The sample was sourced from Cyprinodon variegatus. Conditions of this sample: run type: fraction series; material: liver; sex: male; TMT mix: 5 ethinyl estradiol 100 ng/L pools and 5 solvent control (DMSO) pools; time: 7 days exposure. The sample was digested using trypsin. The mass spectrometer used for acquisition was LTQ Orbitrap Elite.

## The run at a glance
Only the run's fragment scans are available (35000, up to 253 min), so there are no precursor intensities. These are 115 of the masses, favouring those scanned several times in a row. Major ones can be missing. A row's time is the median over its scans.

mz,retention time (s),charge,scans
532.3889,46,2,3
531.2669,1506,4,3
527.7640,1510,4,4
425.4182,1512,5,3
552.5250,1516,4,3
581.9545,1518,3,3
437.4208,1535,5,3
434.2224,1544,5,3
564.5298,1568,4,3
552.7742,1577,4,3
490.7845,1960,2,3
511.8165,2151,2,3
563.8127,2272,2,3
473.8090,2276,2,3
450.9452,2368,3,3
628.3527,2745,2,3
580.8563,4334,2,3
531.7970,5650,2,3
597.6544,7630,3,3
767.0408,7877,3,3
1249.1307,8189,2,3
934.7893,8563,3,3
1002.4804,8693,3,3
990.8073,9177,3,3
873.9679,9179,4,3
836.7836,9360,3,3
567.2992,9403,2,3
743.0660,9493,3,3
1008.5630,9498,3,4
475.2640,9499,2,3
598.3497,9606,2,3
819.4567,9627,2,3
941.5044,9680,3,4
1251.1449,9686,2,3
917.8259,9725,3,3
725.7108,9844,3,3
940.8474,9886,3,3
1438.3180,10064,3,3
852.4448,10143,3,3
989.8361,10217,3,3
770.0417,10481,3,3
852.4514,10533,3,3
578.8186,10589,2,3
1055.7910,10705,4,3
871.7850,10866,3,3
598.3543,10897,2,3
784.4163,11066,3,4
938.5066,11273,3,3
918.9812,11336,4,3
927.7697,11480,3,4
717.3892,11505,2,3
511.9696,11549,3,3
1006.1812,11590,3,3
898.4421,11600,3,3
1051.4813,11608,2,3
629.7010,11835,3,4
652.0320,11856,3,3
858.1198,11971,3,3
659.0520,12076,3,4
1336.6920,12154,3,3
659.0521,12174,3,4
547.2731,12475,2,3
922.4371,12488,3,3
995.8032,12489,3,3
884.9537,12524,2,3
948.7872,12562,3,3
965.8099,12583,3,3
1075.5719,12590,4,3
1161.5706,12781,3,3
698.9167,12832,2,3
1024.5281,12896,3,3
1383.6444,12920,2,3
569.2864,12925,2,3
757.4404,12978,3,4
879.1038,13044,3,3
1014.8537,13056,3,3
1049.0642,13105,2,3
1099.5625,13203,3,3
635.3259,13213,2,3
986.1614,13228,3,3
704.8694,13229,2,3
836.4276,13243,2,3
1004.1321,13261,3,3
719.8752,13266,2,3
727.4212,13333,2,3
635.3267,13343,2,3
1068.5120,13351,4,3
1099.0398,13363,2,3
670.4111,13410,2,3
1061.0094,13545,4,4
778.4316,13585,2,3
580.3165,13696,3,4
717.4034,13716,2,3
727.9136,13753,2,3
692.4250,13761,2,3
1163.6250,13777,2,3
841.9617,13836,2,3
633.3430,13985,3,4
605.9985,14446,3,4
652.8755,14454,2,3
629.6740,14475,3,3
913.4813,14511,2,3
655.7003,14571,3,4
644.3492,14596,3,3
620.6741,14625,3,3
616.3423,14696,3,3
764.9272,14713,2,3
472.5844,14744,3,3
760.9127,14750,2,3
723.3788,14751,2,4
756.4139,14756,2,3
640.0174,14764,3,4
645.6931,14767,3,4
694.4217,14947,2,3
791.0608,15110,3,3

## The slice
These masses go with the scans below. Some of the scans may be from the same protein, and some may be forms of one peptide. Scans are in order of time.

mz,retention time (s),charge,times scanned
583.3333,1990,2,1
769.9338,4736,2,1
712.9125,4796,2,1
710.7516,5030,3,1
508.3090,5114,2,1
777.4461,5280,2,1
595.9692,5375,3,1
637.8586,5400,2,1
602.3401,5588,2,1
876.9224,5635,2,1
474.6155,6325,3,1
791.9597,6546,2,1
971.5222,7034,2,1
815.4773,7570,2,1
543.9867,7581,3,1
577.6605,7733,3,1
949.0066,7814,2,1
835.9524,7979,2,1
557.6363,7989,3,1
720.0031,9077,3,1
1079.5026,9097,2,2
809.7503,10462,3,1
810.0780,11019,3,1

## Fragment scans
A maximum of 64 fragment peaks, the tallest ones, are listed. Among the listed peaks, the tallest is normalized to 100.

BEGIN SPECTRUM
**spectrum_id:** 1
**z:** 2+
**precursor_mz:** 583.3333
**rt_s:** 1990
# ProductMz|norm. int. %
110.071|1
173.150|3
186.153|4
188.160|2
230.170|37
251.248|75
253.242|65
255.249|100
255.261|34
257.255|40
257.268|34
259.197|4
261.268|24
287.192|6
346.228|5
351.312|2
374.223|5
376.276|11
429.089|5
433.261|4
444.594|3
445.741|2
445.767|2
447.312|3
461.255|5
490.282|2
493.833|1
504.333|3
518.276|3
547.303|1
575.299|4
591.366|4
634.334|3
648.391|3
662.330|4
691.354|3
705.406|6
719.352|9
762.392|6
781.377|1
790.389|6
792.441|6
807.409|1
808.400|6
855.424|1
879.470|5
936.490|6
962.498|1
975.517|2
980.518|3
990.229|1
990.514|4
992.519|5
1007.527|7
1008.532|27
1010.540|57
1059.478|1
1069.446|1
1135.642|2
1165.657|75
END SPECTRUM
Proposed peptides:
#1 (tmt)-GSSGGSGAK(tmt)	high, 90%
Interpreted peaks:
230.170,tag ion
259.197,a1
287.192,b1
346.228,a2
374.223,b2
376.276,y1
433.261,a3
447.312,y2
461.255,b3
490.282,a4
504.333,y3
518.276,b4
547.303,a5
575.299,b5
591.366,y4
634.334,a6
648.391,y5
662.330,b6
691.354,a7
705.406,y6
719.352,b7
762.392,a8
790.389,b8
792.441,y7
879.470,y8
1165.657,prec

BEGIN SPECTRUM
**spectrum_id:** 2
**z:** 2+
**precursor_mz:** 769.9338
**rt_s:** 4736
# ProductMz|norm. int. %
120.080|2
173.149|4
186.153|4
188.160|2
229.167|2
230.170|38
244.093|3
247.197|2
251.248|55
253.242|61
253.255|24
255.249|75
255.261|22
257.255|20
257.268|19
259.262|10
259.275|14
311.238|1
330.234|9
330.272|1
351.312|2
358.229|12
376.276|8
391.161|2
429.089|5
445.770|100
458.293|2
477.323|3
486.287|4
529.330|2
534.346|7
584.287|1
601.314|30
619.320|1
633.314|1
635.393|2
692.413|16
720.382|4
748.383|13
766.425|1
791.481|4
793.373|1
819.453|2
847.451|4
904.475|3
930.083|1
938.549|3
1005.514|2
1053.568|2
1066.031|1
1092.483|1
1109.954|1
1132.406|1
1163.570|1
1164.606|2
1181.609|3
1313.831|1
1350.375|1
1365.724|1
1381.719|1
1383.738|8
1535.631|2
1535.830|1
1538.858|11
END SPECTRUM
Proposed peptides:
#1 (tmt)-QQDFVGTGTK(tmt)	very high, 99%
Interpreted peaks:
120.080,imm F
230.170,tag ion
330.234,a1
358.229,b1
376.276,y1
391.161,int(QDF)
458.293,a2
477.323,y2
486.287,b2
534.346,y3
584.287,b3-NH3
601.314,b3
635.393,y4
692.413,y5
748.383,b4
791.481,y6
819.453,a5
847.451,b5
904.475,b6
938.549,y7
1005.514,b7
1053.568,y8
1164.606,y9-NH3
1538.858,prec

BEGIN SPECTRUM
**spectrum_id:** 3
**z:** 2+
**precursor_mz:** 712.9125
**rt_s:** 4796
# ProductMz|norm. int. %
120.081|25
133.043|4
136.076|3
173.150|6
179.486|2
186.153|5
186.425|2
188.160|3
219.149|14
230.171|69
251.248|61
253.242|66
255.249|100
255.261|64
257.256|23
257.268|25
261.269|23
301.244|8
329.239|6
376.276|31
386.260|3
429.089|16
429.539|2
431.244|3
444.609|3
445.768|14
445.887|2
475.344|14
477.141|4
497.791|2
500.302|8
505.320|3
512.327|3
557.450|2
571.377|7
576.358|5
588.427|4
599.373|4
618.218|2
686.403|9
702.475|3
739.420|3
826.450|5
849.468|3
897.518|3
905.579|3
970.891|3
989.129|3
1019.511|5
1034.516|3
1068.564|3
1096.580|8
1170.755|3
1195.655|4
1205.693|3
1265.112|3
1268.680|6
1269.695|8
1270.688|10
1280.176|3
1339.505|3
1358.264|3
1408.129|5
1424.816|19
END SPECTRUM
Proposed peptides:
#1 (tmt)-VGGGVSYAEK(tmt)	high, 90%
Interpreted peaks:
136.076,imm Y
230.171,tag ion
301.244,a1
329.239,b1
376.276,y1
386.260,b2
500.302,b4
505.320,y2
571.377,a5
576.358,y3
599.373,b5
686.403,b6
739.420,y4
826.450,y5
849.468,b7
1096.580,y9
1424.816,prec

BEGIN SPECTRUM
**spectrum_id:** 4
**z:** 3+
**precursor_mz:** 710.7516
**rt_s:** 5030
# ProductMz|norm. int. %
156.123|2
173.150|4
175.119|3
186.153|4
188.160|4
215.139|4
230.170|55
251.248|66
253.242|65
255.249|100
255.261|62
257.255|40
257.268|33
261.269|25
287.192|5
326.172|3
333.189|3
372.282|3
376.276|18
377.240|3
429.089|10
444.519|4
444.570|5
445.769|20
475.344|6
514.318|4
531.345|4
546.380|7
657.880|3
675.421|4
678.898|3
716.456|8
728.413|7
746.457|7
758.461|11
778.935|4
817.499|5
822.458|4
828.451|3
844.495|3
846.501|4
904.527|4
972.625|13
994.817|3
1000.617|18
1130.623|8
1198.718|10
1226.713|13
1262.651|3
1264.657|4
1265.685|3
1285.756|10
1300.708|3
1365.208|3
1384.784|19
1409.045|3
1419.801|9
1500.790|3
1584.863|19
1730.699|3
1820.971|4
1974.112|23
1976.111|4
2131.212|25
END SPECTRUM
Proposed peptides:
#1 (tmt)-GLNK(tmt)EPESAAEAVK(tmt)	very high, 99%
Interpreted peaks:
230.170,tag ion
287.192,b1
372.282,a2
376.276,y1
475.344,y2
514.318,b3
546.380,y3
675.421,y4
728.413,b10^2
746.457,y5
817.499,y6
828.451,b12^2
904.527,y7
972.625,a5
1000.617,b5
1130.623,y9
1198.718,a7
1226.713,b7
1384.784,b9
1584.863,b11

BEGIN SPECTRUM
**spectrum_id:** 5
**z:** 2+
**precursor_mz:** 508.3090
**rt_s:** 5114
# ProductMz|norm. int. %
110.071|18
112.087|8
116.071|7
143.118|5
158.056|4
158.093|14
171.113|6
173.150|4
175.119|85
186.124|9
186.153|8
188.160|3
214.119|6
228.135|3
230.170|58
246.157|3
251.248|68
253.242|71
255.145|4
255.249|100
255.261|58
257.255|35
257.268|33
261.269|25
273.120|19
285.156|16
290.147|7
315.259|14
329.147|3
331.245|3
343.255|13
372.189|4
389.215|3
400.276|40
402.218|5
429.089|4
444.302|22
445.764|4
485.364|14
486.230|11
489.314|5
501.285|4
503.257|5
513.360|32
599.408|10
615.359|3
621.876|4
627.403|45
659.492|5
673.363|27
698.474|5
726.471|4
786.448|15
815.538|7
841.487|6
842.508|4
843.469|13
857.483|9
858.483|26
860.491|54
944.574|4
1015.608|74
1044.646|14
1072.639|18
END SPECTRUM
Proposed peptides:
#1 (tmt)-LGINVDR	very high, 99%
Interpreted peaks:
112.087,imm R-NH3
158.093,y1-NH3
175.119,y1
230.170,tag ion
273.120,y2-NH3
285.156,int(GIN)
290.147,y2
315.259,a1
329.147,int(NVD)
343.255,b1
372.189,y3-NH3
389.215,y3
400.276,b2
485.364,a3
486.230,y4-NH3
503.257,y4
513.360,b3
599.408,a4
627.403,b4
673.363,y6
698.474,a5
726.471,b5
1015.608,prec

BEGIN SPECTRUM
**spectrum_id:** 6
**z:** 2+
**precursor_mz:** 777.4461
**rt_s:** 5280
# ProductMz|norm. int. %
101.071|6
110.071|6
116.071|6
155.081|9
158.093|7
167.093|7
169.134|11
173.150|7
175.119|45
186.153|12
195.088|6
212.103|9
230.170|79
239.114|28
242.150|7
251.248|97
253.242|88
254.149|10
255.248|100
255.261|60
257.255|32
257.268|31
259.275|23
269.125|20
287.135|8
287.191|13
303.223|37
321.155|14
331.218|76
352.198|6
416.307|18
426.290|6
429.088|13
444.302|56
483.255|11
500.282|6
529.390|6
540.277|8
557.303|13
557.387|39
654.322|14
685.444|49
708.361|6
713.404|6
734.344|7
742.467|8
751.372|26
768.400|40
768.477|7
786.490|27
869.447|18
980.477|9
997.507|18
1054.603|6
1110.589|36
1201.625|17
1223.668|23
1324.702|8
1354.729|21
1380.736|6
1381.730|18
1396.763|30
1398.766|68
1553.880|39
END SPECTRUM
Proposed peptides:
#1 (tmt)-TIIQTPNGPVER	very high, 99%
Interpreted peaks:
101.071,imm Q
158.093,y1-NH3
175.119,y1
230.170,tag ion
254.149,int(GPV)
269.125,int(PNG)
287.135,y2-NH3
303.223,a1
331.218,b1
416.307,a2
426.290,b2-H2O
444.302,b2
483.255,y4-NH3
500.282,y4
529.390,a3
540.277,y5-NH3
557.303,y5
557.387,b3
654.322,y6-NH3
685.444,b4
751.372,y7-NH3
768.400,y7
768.477,b5-H2O
786.490,b5
869.447,y8
980.477,y9-NH3
997.507,y9
1054.603,b8
1110.589,y10
1223.668,y11
1553.880,prec

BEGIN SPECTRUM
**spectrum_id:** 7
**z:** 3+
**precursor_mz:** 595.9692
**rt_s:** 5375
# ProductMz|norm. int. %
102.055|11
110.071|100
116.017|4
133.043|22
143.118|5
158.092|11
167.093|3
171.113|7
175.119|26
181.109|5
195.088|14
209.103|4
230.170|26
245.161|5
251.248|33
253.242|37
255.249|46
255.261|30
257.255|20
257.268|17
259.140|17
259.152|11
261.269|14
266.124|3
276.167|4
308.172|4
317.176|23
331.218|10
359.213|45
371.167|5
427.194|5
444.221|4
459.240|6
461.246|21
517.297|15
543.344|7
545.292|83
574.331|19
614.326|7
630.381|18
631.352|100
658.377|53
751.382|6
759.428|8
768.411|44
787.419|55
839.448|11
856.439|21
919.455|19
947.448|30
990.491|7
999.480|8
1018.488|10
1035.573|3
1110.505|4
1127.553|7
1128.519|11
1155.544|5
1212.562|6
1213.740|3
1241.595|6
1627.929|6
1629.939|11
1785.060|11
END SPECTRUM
Proposed peptides:
#1 (tmt)-EWIEC(cam)AHGIGQTR	very high, 99%
Interpreted peaks:
102.055,imm E
110.071,imm H
133.043,imm C(cam)
143.118,int(GI-CO)
158.092,y1-NH3
167.093,int(HG-CO)
171.113,int(GI)
175.119,y1
181.109,int(AH-CO)
195.088,int(HG)
209.103,int(AH)
230.170,tag ion
259.140,y2-NH3
266.124,int(AHG)
276.167,y2
308.172,int(HGI)
331.218,a1
359.213,b1
444.221,y4-NH3
461.246,y4
517.297,a2
545.292,b2
574.331,y5
614.326,y6-NH3
630.381,a3
631.352,y6
658.377,b3
751.382,y7-NH3
759.428,a4
768.411,y7
787.419,b4
839.448,y8
919.455,a5
947.448,b5
990.491,a6
999.480,y9
1018.488,b6
1110.505,y10-H2O
1127.553,a7
1128.519,y10
1155.544,b7
1212.562,b8
1241.595,y11

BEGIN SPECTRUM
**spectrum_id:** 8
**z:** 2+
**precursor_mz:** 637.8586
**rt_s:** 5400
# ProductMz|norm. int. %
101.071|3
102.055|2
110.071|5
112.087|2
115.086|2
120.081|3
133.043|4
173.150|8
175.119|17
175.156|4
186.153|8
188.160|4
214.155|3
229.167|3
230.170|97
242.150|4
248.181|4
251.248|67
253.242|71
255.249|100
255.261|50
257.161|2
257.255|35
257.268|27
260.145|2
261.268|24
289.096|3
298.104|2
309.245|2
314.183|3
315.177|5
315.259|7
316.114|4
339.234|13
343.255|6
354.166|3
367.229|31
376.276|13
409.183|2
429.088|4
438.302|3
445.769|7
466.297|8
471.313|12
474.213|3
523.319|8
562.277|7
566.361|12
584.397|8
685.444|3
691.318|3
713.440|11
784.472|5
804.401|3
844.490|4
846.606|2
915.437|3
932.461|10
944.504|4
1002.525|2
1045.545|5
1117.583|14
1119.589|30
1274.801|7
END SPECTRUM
Proposed peptides:
#1 (tmt)-IQLEAC(cam)GVR	high, 90%
Interpreted peaks:
101.071,imm Q
102.055,imm E
112.087,imm R-NH3
133.043,imm C(cam)
175.119,y1
230.170,tag ion
257.161,y2-NH3
314.183,y3-NH3
315.259,a1
343.255,b1
471.313,b2
474.213,y4-NH3
562.277,y5
584.397,b3
685.444,a4
691.318,y6
713.440,b4
784.472,b5
804.401,y7
915.437,y8-NH3
932.461,y8
944.504,b6

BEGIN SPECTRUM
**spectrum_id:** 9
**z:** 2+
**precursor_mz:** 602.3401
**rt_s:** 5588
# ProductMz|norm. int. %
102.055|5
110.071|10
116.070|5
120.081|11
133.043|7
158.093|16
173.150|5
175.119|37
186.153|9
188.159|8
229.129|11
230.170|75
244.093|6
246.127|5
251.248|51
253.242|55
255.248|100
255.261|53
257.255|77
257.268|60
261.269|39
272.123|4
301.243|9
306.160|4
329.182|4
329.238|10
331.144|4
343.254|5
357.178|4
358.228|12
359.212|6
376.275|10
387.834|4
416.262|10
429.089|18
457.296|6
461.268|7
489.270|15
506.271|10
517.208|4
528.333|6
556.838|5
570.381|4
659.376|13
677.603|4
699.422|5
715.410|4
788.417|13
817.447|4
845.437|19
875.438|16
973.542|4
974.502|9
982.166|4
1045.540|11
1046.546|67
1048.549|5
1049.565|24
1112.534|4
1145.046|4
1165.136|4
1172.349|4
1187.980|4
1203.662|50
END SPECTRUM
Proposed peptides:
#1 (tmt)-VC(cam)LGEGLAR	very high, 99%
Interpreted peaks:
102.055,imm E
133.043,imm C(cam)
158.093,y1-NH3
175.119,y1
229.129,y2-NH3
230.170,tag ion
301.243,a1
329.238,b1
416.262,y4
461.268,a2
489.270,b2
659.376,b4
715.410,y7
788.417,b5
817.447,a6
845.437,b6
875.438,y8

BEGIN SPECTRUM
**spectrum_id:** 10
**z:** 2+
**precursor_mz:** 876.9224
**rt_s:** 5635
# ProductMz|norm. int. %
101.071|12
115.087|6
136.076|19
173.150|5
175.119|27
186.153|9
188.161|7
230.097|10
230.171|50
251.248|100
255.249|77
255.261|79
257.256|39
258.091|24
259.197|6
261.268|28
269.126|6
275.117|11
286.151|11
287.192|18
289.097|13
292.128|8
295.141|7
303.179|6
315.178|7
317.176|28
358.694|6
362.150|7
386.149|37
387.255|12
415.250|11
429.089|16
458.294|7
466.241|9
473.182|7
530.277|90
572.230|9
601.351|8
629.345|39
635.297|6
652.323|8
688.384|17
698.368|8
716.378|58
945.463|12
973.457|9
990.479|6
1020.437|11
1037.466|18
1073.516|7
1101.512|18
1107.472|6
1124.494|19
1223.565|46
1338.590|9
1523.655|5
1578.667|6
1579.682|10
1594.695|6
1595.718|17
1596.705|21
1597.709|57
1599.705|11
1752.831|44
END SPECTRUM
Proposed peptides:
#1 (tmt)-GQDVSPC(cam)QWYQR	very high, 99%
Interpreted peaks:
101.071,imm Q
136.076,imm Y
175.119,y1
230.171,tag ion
259.197,a1
286.151,y2-NH3
287.192,b1
303.179,y2
386.149,int(PC(cam)Q)
387.255,a2
415.250,b2
466.241,y3
473.182,int(SPC(cam)Q)
530.277,b3
572.230,int(PC(cam)QW)
601.351,a4
629.345,b4
635.297,y4-NH3
652.323,y4
688.384,a5
698.368,b5-H2O
716.378,b5
945.463,a7
973.457,b7
1020.437,y7-NH3
1037.466,y7
1101.512,b8
1107.472,y8-NH3
1124.494,y8
1223.565,y9
1338.590,y10
1752.831,prec

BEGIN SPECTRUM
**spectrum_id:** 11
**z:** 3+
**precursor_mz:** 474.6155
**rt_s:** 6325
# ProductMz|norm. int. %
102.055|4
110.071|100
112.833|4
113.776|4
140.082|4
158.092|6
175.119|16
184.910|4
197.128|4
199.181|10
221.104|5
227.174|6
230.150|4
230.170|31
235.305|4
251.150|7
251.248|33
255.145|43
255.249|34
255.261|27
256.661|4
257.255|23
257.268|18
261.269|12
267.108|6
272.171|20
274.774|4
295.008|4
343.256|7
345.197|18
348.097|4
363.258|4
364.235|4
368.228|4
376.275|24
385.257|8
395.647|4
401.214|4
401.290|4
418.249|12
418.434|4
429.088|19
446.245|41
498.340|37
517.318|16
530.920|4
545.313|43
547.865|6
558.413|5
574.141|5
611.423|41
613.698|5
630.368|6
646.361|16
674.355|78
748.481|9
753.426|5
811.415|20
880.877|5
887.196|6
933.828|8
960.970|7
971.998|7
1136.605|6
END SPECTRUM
Proposed peptides:
#1 (tmt)-DTVEHLLLPR	very high, 99%
Interpreted peaks:
102.055,imm E
110.071,imm H
158.092,y1-NH3
175.119,y1
199.181,int(LL-CO)
227.174,int(LL)
230.170,tag ion
251.150,int(HL)
255.145,y2-NH3
267.108,int(EH)
272.171,y2
345.197,b1
364.235,int(HLL)
368.228,y3-NH3
385.257,y3
418.249,a2
446.245,b2
498.340,y4
517.318,a3
545.313,b3
611.423,y5
646.361,a4
674.355,b4
748.481,y6
811.415,b5

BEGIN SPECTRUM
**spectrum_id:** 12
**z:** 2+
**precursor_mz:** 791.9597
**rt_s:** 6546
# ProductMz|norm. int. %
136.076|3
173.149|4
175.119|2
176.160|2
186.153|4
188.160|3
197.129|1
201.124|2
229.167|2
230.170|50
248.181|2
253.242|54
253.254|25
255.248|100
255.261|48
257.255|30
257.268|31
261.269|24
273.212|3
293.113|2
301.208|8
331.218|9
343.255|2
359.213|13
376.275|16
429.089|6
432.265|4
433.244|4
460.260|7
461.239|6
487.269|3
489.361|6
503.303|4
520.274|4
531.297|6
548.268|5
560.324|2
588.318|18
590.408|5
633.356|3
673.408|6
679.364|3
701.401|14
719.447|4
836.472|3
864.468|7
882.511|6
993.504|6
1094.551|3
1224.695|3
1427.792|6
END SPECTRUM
Proposed peptides:
#1 (tmt)-ETAGLYETLK(tmt)	very high, 99%
Interpreted peaks:
136.076,imm Y
230.170,tag ion
331.218,a1
359.213,b1
376.275,y1
432.265,a2
433.244,y5-NH3^2
460.260,b2
489.361,y2
503.303,a3
531.297,b3
560.324,a4
588.318,b4
590.408,y3
673.408,a5
701.401,b5
719.447,y4
836.472,a6
864.468,b6
882.511,y5
993.504,b7
1094.551,b8
1224.695,y9

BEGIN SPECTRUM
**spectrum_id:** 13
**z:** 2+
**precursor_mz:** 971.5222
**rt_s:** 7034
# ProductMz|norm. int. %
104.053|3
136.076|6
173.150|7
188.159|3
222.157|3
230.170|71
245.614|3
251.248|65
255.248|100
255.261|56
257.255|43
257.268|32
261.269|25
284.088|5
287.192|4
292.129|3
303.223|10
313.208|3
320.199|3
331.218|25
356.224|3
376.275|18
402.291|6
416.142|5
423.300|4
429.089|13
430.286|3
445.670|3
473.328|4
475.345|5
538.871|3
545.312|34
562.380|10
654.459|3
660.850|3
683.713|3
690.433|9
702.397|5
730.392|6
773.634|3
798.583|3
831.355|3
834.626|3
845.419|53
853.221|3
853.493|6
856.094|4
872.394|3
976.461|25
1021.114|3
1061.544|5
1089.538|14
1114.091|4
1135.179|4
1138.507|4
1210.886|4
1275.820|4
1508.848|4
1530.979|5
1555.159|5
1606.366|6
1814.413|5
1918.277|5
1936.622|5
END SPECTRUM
Proposed peptides:
#1 (tmt)-TVDGQDMLYQSVK(tmt)	very high, 99%
Interpreted peaks:
104.053,imm M
136.076,imm Y
230.170,tag ion
303.223,a1
331.218,b1
376.275,y1
402.291,a2
416.142,int(DGQD)
430.286,b2
475.345,y2
545.312,b3
562.380,y3
690.433,y4
702.397,a5
730.392,b5
845.419,b6
853.493,y5
976.461,b7
1061.544,a8
1089.538,b8

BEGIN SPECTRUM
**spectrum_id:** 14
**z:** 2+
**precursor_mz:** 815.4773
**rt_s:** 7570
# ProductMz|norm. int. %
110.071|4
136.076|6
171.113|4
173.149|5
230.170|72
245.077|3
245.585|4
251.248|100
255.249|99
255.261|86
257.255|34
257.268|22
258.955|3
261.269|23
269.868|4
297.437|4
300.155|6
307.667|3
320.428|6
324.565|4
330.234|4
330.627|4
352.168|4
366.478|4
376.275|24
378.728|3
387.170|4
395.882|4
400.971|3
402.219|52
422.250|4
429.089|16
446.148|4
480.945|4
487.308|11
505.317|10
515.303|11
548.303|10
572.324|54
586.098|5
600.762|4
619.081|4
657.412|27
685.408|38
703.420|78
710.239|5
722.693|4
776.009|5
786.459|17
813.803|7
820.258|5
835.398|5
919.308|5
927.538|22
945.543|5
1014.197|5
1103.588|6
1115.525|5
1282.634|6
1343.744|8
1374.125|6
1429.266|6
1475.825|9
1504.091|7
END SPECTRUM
Proposed peptides:
#1 (tmt)-GDLGIEIPTEK(tmt)	very high, 99%
Interpreted peaks:
230.170,tag ion
300.155,int(GIE)
376.275,y1
402.219,b2
487.308,a3
505.317,y2
515.303,b3
572.324,b4
657.412,a5
685.408,b5
703.420,y4
927.538,b7
945.543,y6

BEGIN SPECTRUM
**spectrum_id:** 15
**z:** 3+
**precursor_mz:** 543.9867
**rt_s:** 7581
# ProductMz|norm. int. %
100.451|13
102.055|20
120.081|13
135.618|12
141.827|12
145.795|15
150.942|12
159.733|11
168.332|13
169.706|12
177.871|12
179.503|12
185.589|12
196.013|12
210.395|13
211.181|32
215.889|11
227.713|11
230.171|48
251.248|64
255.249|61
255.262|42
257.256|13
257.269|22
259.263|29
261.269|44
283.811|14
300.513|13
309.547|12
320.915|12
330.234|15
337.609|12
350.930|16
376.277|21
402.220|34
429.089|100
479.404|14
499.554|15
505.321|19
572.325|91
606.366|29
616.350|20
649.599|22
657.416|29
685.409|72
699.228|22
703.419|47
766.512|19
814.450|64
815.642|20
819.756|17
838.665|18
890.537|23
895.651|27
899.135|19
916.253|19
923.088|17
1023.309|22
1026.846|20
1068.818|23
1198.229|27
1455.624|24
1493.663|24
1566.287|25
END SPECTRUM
The same neutral mass as scan 14, in a different charge state and at about the same time. The peaks in common include that scan's b2, b4, b5, y1, y2 and y4.
Proposed peptides:
#1 (tmt)-GDLGIEIPTEK(tmt)	very high, 99%
Interpreted peaks:
102.055,imm E
230.171,tag ion
376.277,y1
402.220,b2
505.321,y2
572.325,b4
606.366,y3
657.416,a5
685.409,b5
703.419,y4
814.450,b6

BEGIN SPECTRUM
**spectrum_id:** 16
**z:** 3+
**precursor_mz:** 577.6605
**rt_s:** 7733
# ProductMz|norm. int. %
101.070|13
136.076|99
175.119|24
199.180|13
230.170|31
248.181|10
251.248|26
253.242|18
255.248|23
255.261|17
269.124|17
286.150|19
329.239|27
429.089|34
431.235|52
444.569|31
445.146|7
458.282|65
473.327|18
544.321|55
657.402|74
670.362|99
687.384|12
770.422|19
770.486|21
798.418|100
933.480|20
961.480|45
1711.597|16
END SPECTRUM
Proposed peptides:
#1 (tmt)-VEPDQYIILGAQR	very high, 99%
Interpreted peaks:
101.070,imm Q
136.076,imm Y
175.119,y1
230.170,tag ion
286.150,y2-NH3
329.239,b1
431.235,y4
458.282,b2
544.321,y5
657.402,y6
670.362,b4
770.422,a5
770.486,y7
798.418,b5
933.480,a6
961.480,b6

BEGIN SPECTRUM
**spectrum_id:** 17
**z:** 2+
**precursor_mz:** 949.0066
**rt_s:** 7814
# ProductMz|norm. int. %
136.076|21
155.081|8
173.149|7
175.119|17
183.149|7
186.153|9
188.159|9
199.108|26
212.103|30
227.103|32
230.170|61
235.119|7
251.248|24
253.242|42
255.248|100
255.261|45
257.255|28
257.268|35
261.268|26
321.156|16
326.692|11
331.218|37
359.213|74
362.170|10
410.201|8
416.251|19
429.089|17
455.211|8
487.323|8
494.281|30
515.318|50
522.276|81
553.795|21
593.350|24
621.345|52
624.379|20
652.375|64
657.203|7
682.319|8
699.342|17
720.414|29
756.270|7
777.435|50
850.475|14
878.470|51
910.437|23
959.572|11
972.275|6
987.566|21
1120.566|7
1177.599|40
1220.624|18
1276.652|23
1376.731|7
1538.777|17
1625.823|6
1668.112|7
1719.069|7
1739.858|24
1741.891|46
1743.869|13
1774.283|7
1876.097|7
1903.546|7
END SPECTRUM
Proposed peptides:
#1 (tmt)-EYVVGPLPNPTYYR	very high, 99%
Interpreted peaks:
136.076,imm Y
175.119,y1
230.170,tag ion
321.156,y2-NH3
331.218,a1
359.213,b1
362.170,int(PTY)
410.201,int(PNPT)
494.281,a2
522.276,b2
593.350,a3
621.345,b3
682.319,y5-NH3
699.342,y5
720.414,b4
777.435,b5
910.437,y7
959.572,a7
987.566,b7
1120.566,y9
1177.599,y10
1276.652,y11
1538.777,y13

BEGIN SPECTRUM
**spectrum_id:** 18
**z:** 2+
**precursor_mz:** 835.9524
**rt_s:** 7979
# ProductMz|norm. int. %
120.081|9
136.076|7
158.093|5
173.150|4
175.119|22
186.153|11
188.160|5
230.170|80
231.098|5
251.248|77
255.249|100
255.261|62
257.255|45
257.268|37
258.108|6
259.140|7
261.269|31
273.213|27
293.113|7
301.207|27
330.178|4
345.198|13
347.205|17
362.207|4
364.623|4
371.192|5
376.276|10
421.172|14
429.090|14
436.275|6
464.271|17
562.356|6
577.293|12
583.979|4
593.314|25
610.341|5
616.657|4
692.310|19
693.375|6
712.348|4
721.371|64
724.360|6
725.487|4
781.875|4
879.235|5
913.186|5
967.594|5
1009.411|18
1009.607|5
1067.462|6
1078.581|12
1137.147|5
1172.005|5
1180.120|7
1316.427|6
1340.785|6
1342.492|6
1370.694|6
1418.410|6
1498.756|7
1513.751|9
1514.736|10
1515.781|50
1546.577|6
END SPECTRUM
Proposed peptides:
#1 (tmt)-AYEQILFTEATR	very high, 99%
Interpreted peaks:
120.081,imm F
136.076,imm Y
158.093,y1-NH3
175.119,y1
230.170,tag ion
259.140,y2-NH3
273.213,a1
301.207,b1
330.178,y3-NH3
347.205,y3
362.207,int(LFT)
371.192,int(EQI)
421.172,int(YEQ)
436.275,a2
464.271,b2
577.293,y5
593.314,b3
693.375,a4
721.371,b4
724.360,y6
1078.581,y9
1370.694,y11

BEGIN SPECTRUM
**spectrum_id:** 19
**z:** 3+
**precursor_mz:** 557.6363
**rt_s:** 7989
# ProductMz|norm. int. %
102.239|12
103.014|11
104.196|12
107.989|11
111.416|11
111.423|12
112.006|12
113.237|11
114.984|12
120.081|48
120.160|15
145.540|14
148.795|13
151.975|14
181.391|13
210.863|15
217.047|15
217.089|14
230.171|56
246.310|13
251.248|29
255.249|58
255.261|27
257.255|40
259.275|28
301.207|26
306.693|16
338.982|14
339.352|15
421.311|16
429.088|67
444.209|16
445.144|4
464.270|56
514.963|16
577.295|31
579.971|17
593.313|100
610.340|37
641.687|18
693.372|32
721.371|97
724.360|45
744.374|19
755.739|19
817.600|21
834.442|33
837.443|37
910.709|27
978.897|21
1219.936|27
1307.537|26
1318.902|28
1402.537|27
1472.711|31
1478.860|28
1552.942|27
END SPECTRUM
Same neutral mass as scan 18, at another charge and at about the same time. Shared peaks include that scan's b1, b2, b3, b4, y5 and y6.
Proposed peptides:
#1 (tmt)-AYEQILFTEATR	very high, 99%
Interpreted peaks:
120.081,imm F
230.171,tag ion
301.207,b1
464.270,b2
577.295,y5
593.313,b3
693.372,a4
721.371,b4
724.360,y6
837.443,y7

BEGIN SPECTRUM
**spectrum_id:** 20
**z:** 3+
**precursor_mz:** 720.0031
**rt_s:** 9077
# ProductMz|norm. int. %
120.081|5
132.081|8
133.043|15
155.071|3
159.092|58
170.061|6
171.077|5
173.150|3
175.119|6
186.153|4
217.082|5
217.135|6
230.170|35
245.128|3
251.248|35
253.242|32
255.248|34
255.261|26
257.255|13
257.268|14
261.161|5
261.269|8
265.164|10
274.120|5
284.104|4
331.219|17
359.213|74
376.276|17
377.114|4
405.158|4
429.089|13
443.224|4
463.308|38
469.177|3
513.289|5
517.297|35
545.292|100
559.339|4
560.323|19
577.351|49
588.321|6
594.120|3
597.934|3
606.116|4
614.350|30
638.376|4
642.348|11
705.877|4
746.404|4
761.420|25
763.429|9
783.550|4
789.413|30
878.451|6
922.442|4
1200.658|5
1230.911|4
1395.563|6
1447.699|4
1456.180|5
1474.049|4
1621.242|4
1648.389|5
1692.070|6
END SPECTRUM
Proposed peptides:
#1 (tmt)-EWPFC(cam)TDDDWNSK(tmt)	very high, 99%
Interpreted peaks:
120.081,imm F
133.043,imm C(cam)
159.092,imm W
217.082,int(TD)
217.135,int(PF-CO)
230.170,tag ion
245.128,int(PF)
331.219,a1
359.213,b1
376.276,y1
377.114,int(C(cam)TD)
405.158,int(PFC(cam))
463.308,y2
517.297,a2
545.292,b2
559.339,y3-H2O
560.323,y3-NH3
577.351,y3
614.350,a3
642.348,b3
746.404,y4-NH3
761.420,a4
763.429,y4
789.413,b4
878.451,y5
1395.563,b9

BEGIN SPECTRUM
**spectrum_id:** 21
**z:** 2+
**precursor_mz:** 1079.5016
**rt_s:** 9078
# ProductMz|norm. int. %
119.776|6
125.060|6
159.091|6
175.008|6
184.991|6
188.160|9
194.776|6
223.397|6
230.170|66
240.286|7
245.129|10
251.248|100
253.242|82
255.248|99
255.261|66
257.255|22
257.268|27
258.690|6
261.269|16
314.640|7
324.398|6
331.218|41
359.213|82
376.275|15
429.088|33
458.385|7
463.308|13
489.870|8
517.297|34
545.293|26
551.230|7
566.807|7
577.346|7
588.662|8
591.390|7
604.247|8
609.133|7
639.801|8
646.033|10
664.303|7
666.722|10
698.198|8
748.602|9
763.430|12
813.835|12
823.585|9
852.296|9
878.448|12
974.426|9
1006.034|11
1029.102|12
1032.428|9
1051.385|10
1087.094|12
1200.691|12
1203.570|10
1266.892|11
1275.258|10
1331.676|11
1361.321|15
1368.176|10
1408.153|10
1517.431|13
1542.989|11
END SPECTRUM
Same neutral mass as scan 20, in a different charge state and at about the same time. The peaks in common include that scan's b1, b2, y1, y2, y3, y4 and y5.
Proposed peptides:
#1 (tmt)-EWPFC(cam)TDDDWNSK(tmt)	very high, 99%
Interpreted peaks:
159.091,imm W
230.170,tag ion
331.218,a1
359.213,b1
376.275,y1
463.308,y2
517.297,a2
545.293,b2
577.346,y3
763.430,y4
878.448,y5

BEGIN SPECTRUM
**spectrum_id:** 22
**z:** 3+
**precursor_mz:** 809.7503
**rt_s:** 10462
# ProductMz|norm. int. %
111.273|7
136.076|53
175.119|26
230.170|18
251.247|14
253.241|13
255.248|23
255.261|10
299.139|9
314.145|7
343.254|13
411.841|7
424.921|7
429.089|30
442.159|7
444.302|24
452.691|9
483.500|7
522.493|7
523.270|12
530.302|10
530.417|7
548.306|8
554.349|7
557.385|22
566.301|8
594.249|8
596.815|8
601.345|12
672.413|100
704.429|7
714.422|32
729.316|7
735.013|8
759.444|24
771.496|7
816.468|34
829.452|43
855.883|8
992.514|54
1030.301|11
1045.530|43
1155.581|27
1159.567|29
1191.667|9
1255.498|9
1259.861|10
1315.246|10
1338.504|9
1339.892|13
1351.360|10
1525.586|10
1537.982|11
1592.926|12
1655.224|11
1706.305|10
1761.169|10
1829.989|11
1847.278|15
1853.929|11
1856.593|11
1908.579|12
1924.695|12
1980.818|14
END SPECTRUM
Proposed peptides:
#1 (tmt)-LTLDSGNDNLYYDLAQNLR	very high, 99%
Interpreted peaks:
136.076,imm Y
175.119,y1
230.170,tag ion
314.145,int(AQN)
343.254,b1
442.159,int(YYD)
444.302,b2
530.302,y4
557.385,b3
601.345,y5
672.413,b4
714.422,y6
759.444,b5
816.468,b6
829.452,y7
992.514,y8
1045.530,b8
1155.581,y9
1159.567,b9

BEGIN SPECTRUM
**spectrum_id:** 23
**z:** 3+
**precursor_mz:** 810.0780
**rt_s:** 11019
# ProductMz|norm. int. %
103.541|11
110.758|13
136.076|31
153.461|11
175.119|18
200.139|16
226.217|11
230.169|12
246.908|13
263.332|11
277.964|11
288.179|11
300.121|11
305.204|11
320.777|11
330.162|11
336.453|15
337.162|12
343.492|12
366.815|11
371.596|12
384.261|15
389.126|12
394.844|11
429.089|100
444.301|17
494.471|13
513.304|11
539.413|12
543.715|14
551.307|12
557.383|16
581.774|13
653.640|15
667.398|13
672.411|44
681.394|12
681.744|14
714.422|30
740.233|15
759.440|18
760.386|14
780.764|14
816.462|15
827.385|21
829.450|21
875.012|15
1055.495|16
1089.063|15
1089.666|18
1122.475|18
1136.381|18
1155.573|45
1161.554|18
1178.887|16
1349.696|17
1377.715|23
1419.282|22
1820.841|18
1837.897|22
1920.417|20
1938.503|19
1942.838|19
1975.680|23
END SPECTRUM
Proposed peptides:
#1 (tmt)-LTLDSGNDN(deam)LYYDLAQNLR	low, 50%
#2 (tmt)-LTLDSGN(deam)DNLYYDLAQNLR	low, 40%
Interpreted peaks, taking the likeliest candidate:
136.076,imm Y
175.119,y1
230.169,tag ion
330.162,int(TLD)
444.301,b2
557.383,b3
672.411,b4
714.422,y6
759.440,b5
816.462,b6
829.450,y7
1155.573,y9

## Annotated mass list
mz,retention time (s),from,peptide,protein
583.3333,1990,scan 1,(tmt)-GSSGGSGAK(tmt),-
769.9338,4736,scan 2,(tmt)-QQDFVGTGTK(tmt),Fibrinogen alpha chain-like (A0A3Q2DFV0)
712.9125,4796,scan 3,(tmt)-VGGGVSYAEK(tmt),Transferrin receptor 2 (A0A3Q2FPZ0)
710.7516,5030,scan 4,(tmt)-GLNK(tmt)EPESAAEAVK(tmt),"ATP-dependent clpX-like chaperone, mitochondrial (A0A3Q2DQP9)"
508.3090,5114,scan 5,(tmt)-LGINVDR,NADH dehydrogenase [ubiquinone] iron-sulfur protein 5 (A0A3Q2DDH7)
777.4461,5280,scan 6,(tmt)-TIIQTPNGPVER,Fibrinogen alpha chain-like (A0A3Q2DFV0)
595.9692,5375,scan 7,(tmt)-EWIEC(cam)AHGIGQTR,NADH dehydrogenase [ubiquinone] iron-sulfur protein 5 (A0A3Q2DDH7)
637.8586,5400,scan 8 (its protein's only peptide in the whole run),(tmt)-IQLEAC(cam)GVR,Golgi phosphoprotein 3b (A0A3Q2G7Y7) (rests on one peptide)
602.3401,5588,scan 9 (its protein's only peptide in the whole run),(tmt)-VC(cam)LGEGLAR,Cytochrome P450 2F2-like (A0A3Q2E4Q8) (rests on one peptide)
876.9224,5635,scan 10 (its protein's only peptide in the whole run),(tmt)-GQDVSPC(cam)QWYQR,Cytochrome c oxidase subunit 6B1 (A0A3Q2C6P7) (rests on one peptide)
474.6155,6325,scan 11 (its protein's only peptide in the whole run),(tmt)-DTVEHLLLPR,Uncharacterized protein (A0A3Q2D9U9) (rests on one peptide)
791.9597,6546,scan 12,(tmt)-ETAGLYETLK(tmt),26S proteasome non-ATPase regulatory subunit 8 (A0A3Q2C9F3)
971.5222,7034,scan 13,(tmt)-TVDGQDMLYQSVK(tmt),AP complex subunit beta (A0A3Q2E595)
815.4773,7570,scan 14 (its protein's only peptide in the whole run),(tmt)-GDLGIEIPTEK(tmt),Pyruvate kinase (A0A3Q2DAL9) (rests on one peptide)
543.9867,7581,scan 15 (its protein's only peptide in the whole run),(tmt)-GDLGIEIPTEK(tmt),Pyruvate kinase (A0A3Q2DAL9) (rests on one peptide)
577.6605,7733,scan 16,(tmt)-VEPDQYIILGAQR,Transferrin receptor 2 (A0A3Q2FPZ0)
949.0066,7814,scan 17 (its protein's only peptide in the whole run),(tmt)-EYVVGPLPNPTYYR,Amine oxidase (A0A3Q2ECD6) (rests on one peptide)
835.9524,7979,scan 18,(tmt)-AYEQILFTEATR,26S proteasome non-ATPase regulatory subunit 8 (A0A3Q2C9F3)
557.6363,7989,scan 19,(tmt)-AYEQILFTEATR,26S proteasome non-ATPase regulatory subunit 8 (A0A3Q2C9F3)
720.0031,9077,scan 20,(tmt)-EWPFC(cam)TDDDWNSK(tmt),Fibrinogen alpha chain-like (A0A3Q2DFV0)
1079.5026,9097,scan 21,(tmt)-EWPFC(cam)TDDDWNSK(tmt),Fibrinogen alpha chain-like (A0A3Q2DFV0)
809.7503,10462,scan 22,(tmt)-LTLDSGNDNLYYDLAQNLR,Fibrinogen alpha chain-like (A0A3Q2DFV0)
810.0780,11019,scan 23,(tmt)-LTLDSGNDN(deam)LYYDLAQNLR (uncertain),Fibrinogen alpha chain-like (A0A3Q2DFV0)

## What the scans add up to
- Scans 2, 6, 20, 21, 22 and 23: 4 peptides of Fibrinogen alpha chain-like (A0A3Q2DFV0). These scans cover residues 18-30, 84-102, 264-275 and 366-375 of its 380 residues.
- Scans 3 and 16: 2 peptides of Transferrin receptor 2 (A0A3Q2FPZ0). These scans cover residues 71-80 and 214-226 of its 602 residues.
- Scans 5 and 7: 2 peptides of NADH dehydrogenase [ubiquinone] iron-sulfur protein 5 (A0A3Q2DDH7). These scans cover residues 10-16 and 39-51 of its 106 residues.
- Scans 12, 18 and 19: 2 peptides of 26S proteasome non-ATPase regulatory subunit 8 (A0A3Q2C9F3). These scans cover residues 5-14 and 193-204 of its 265 residues.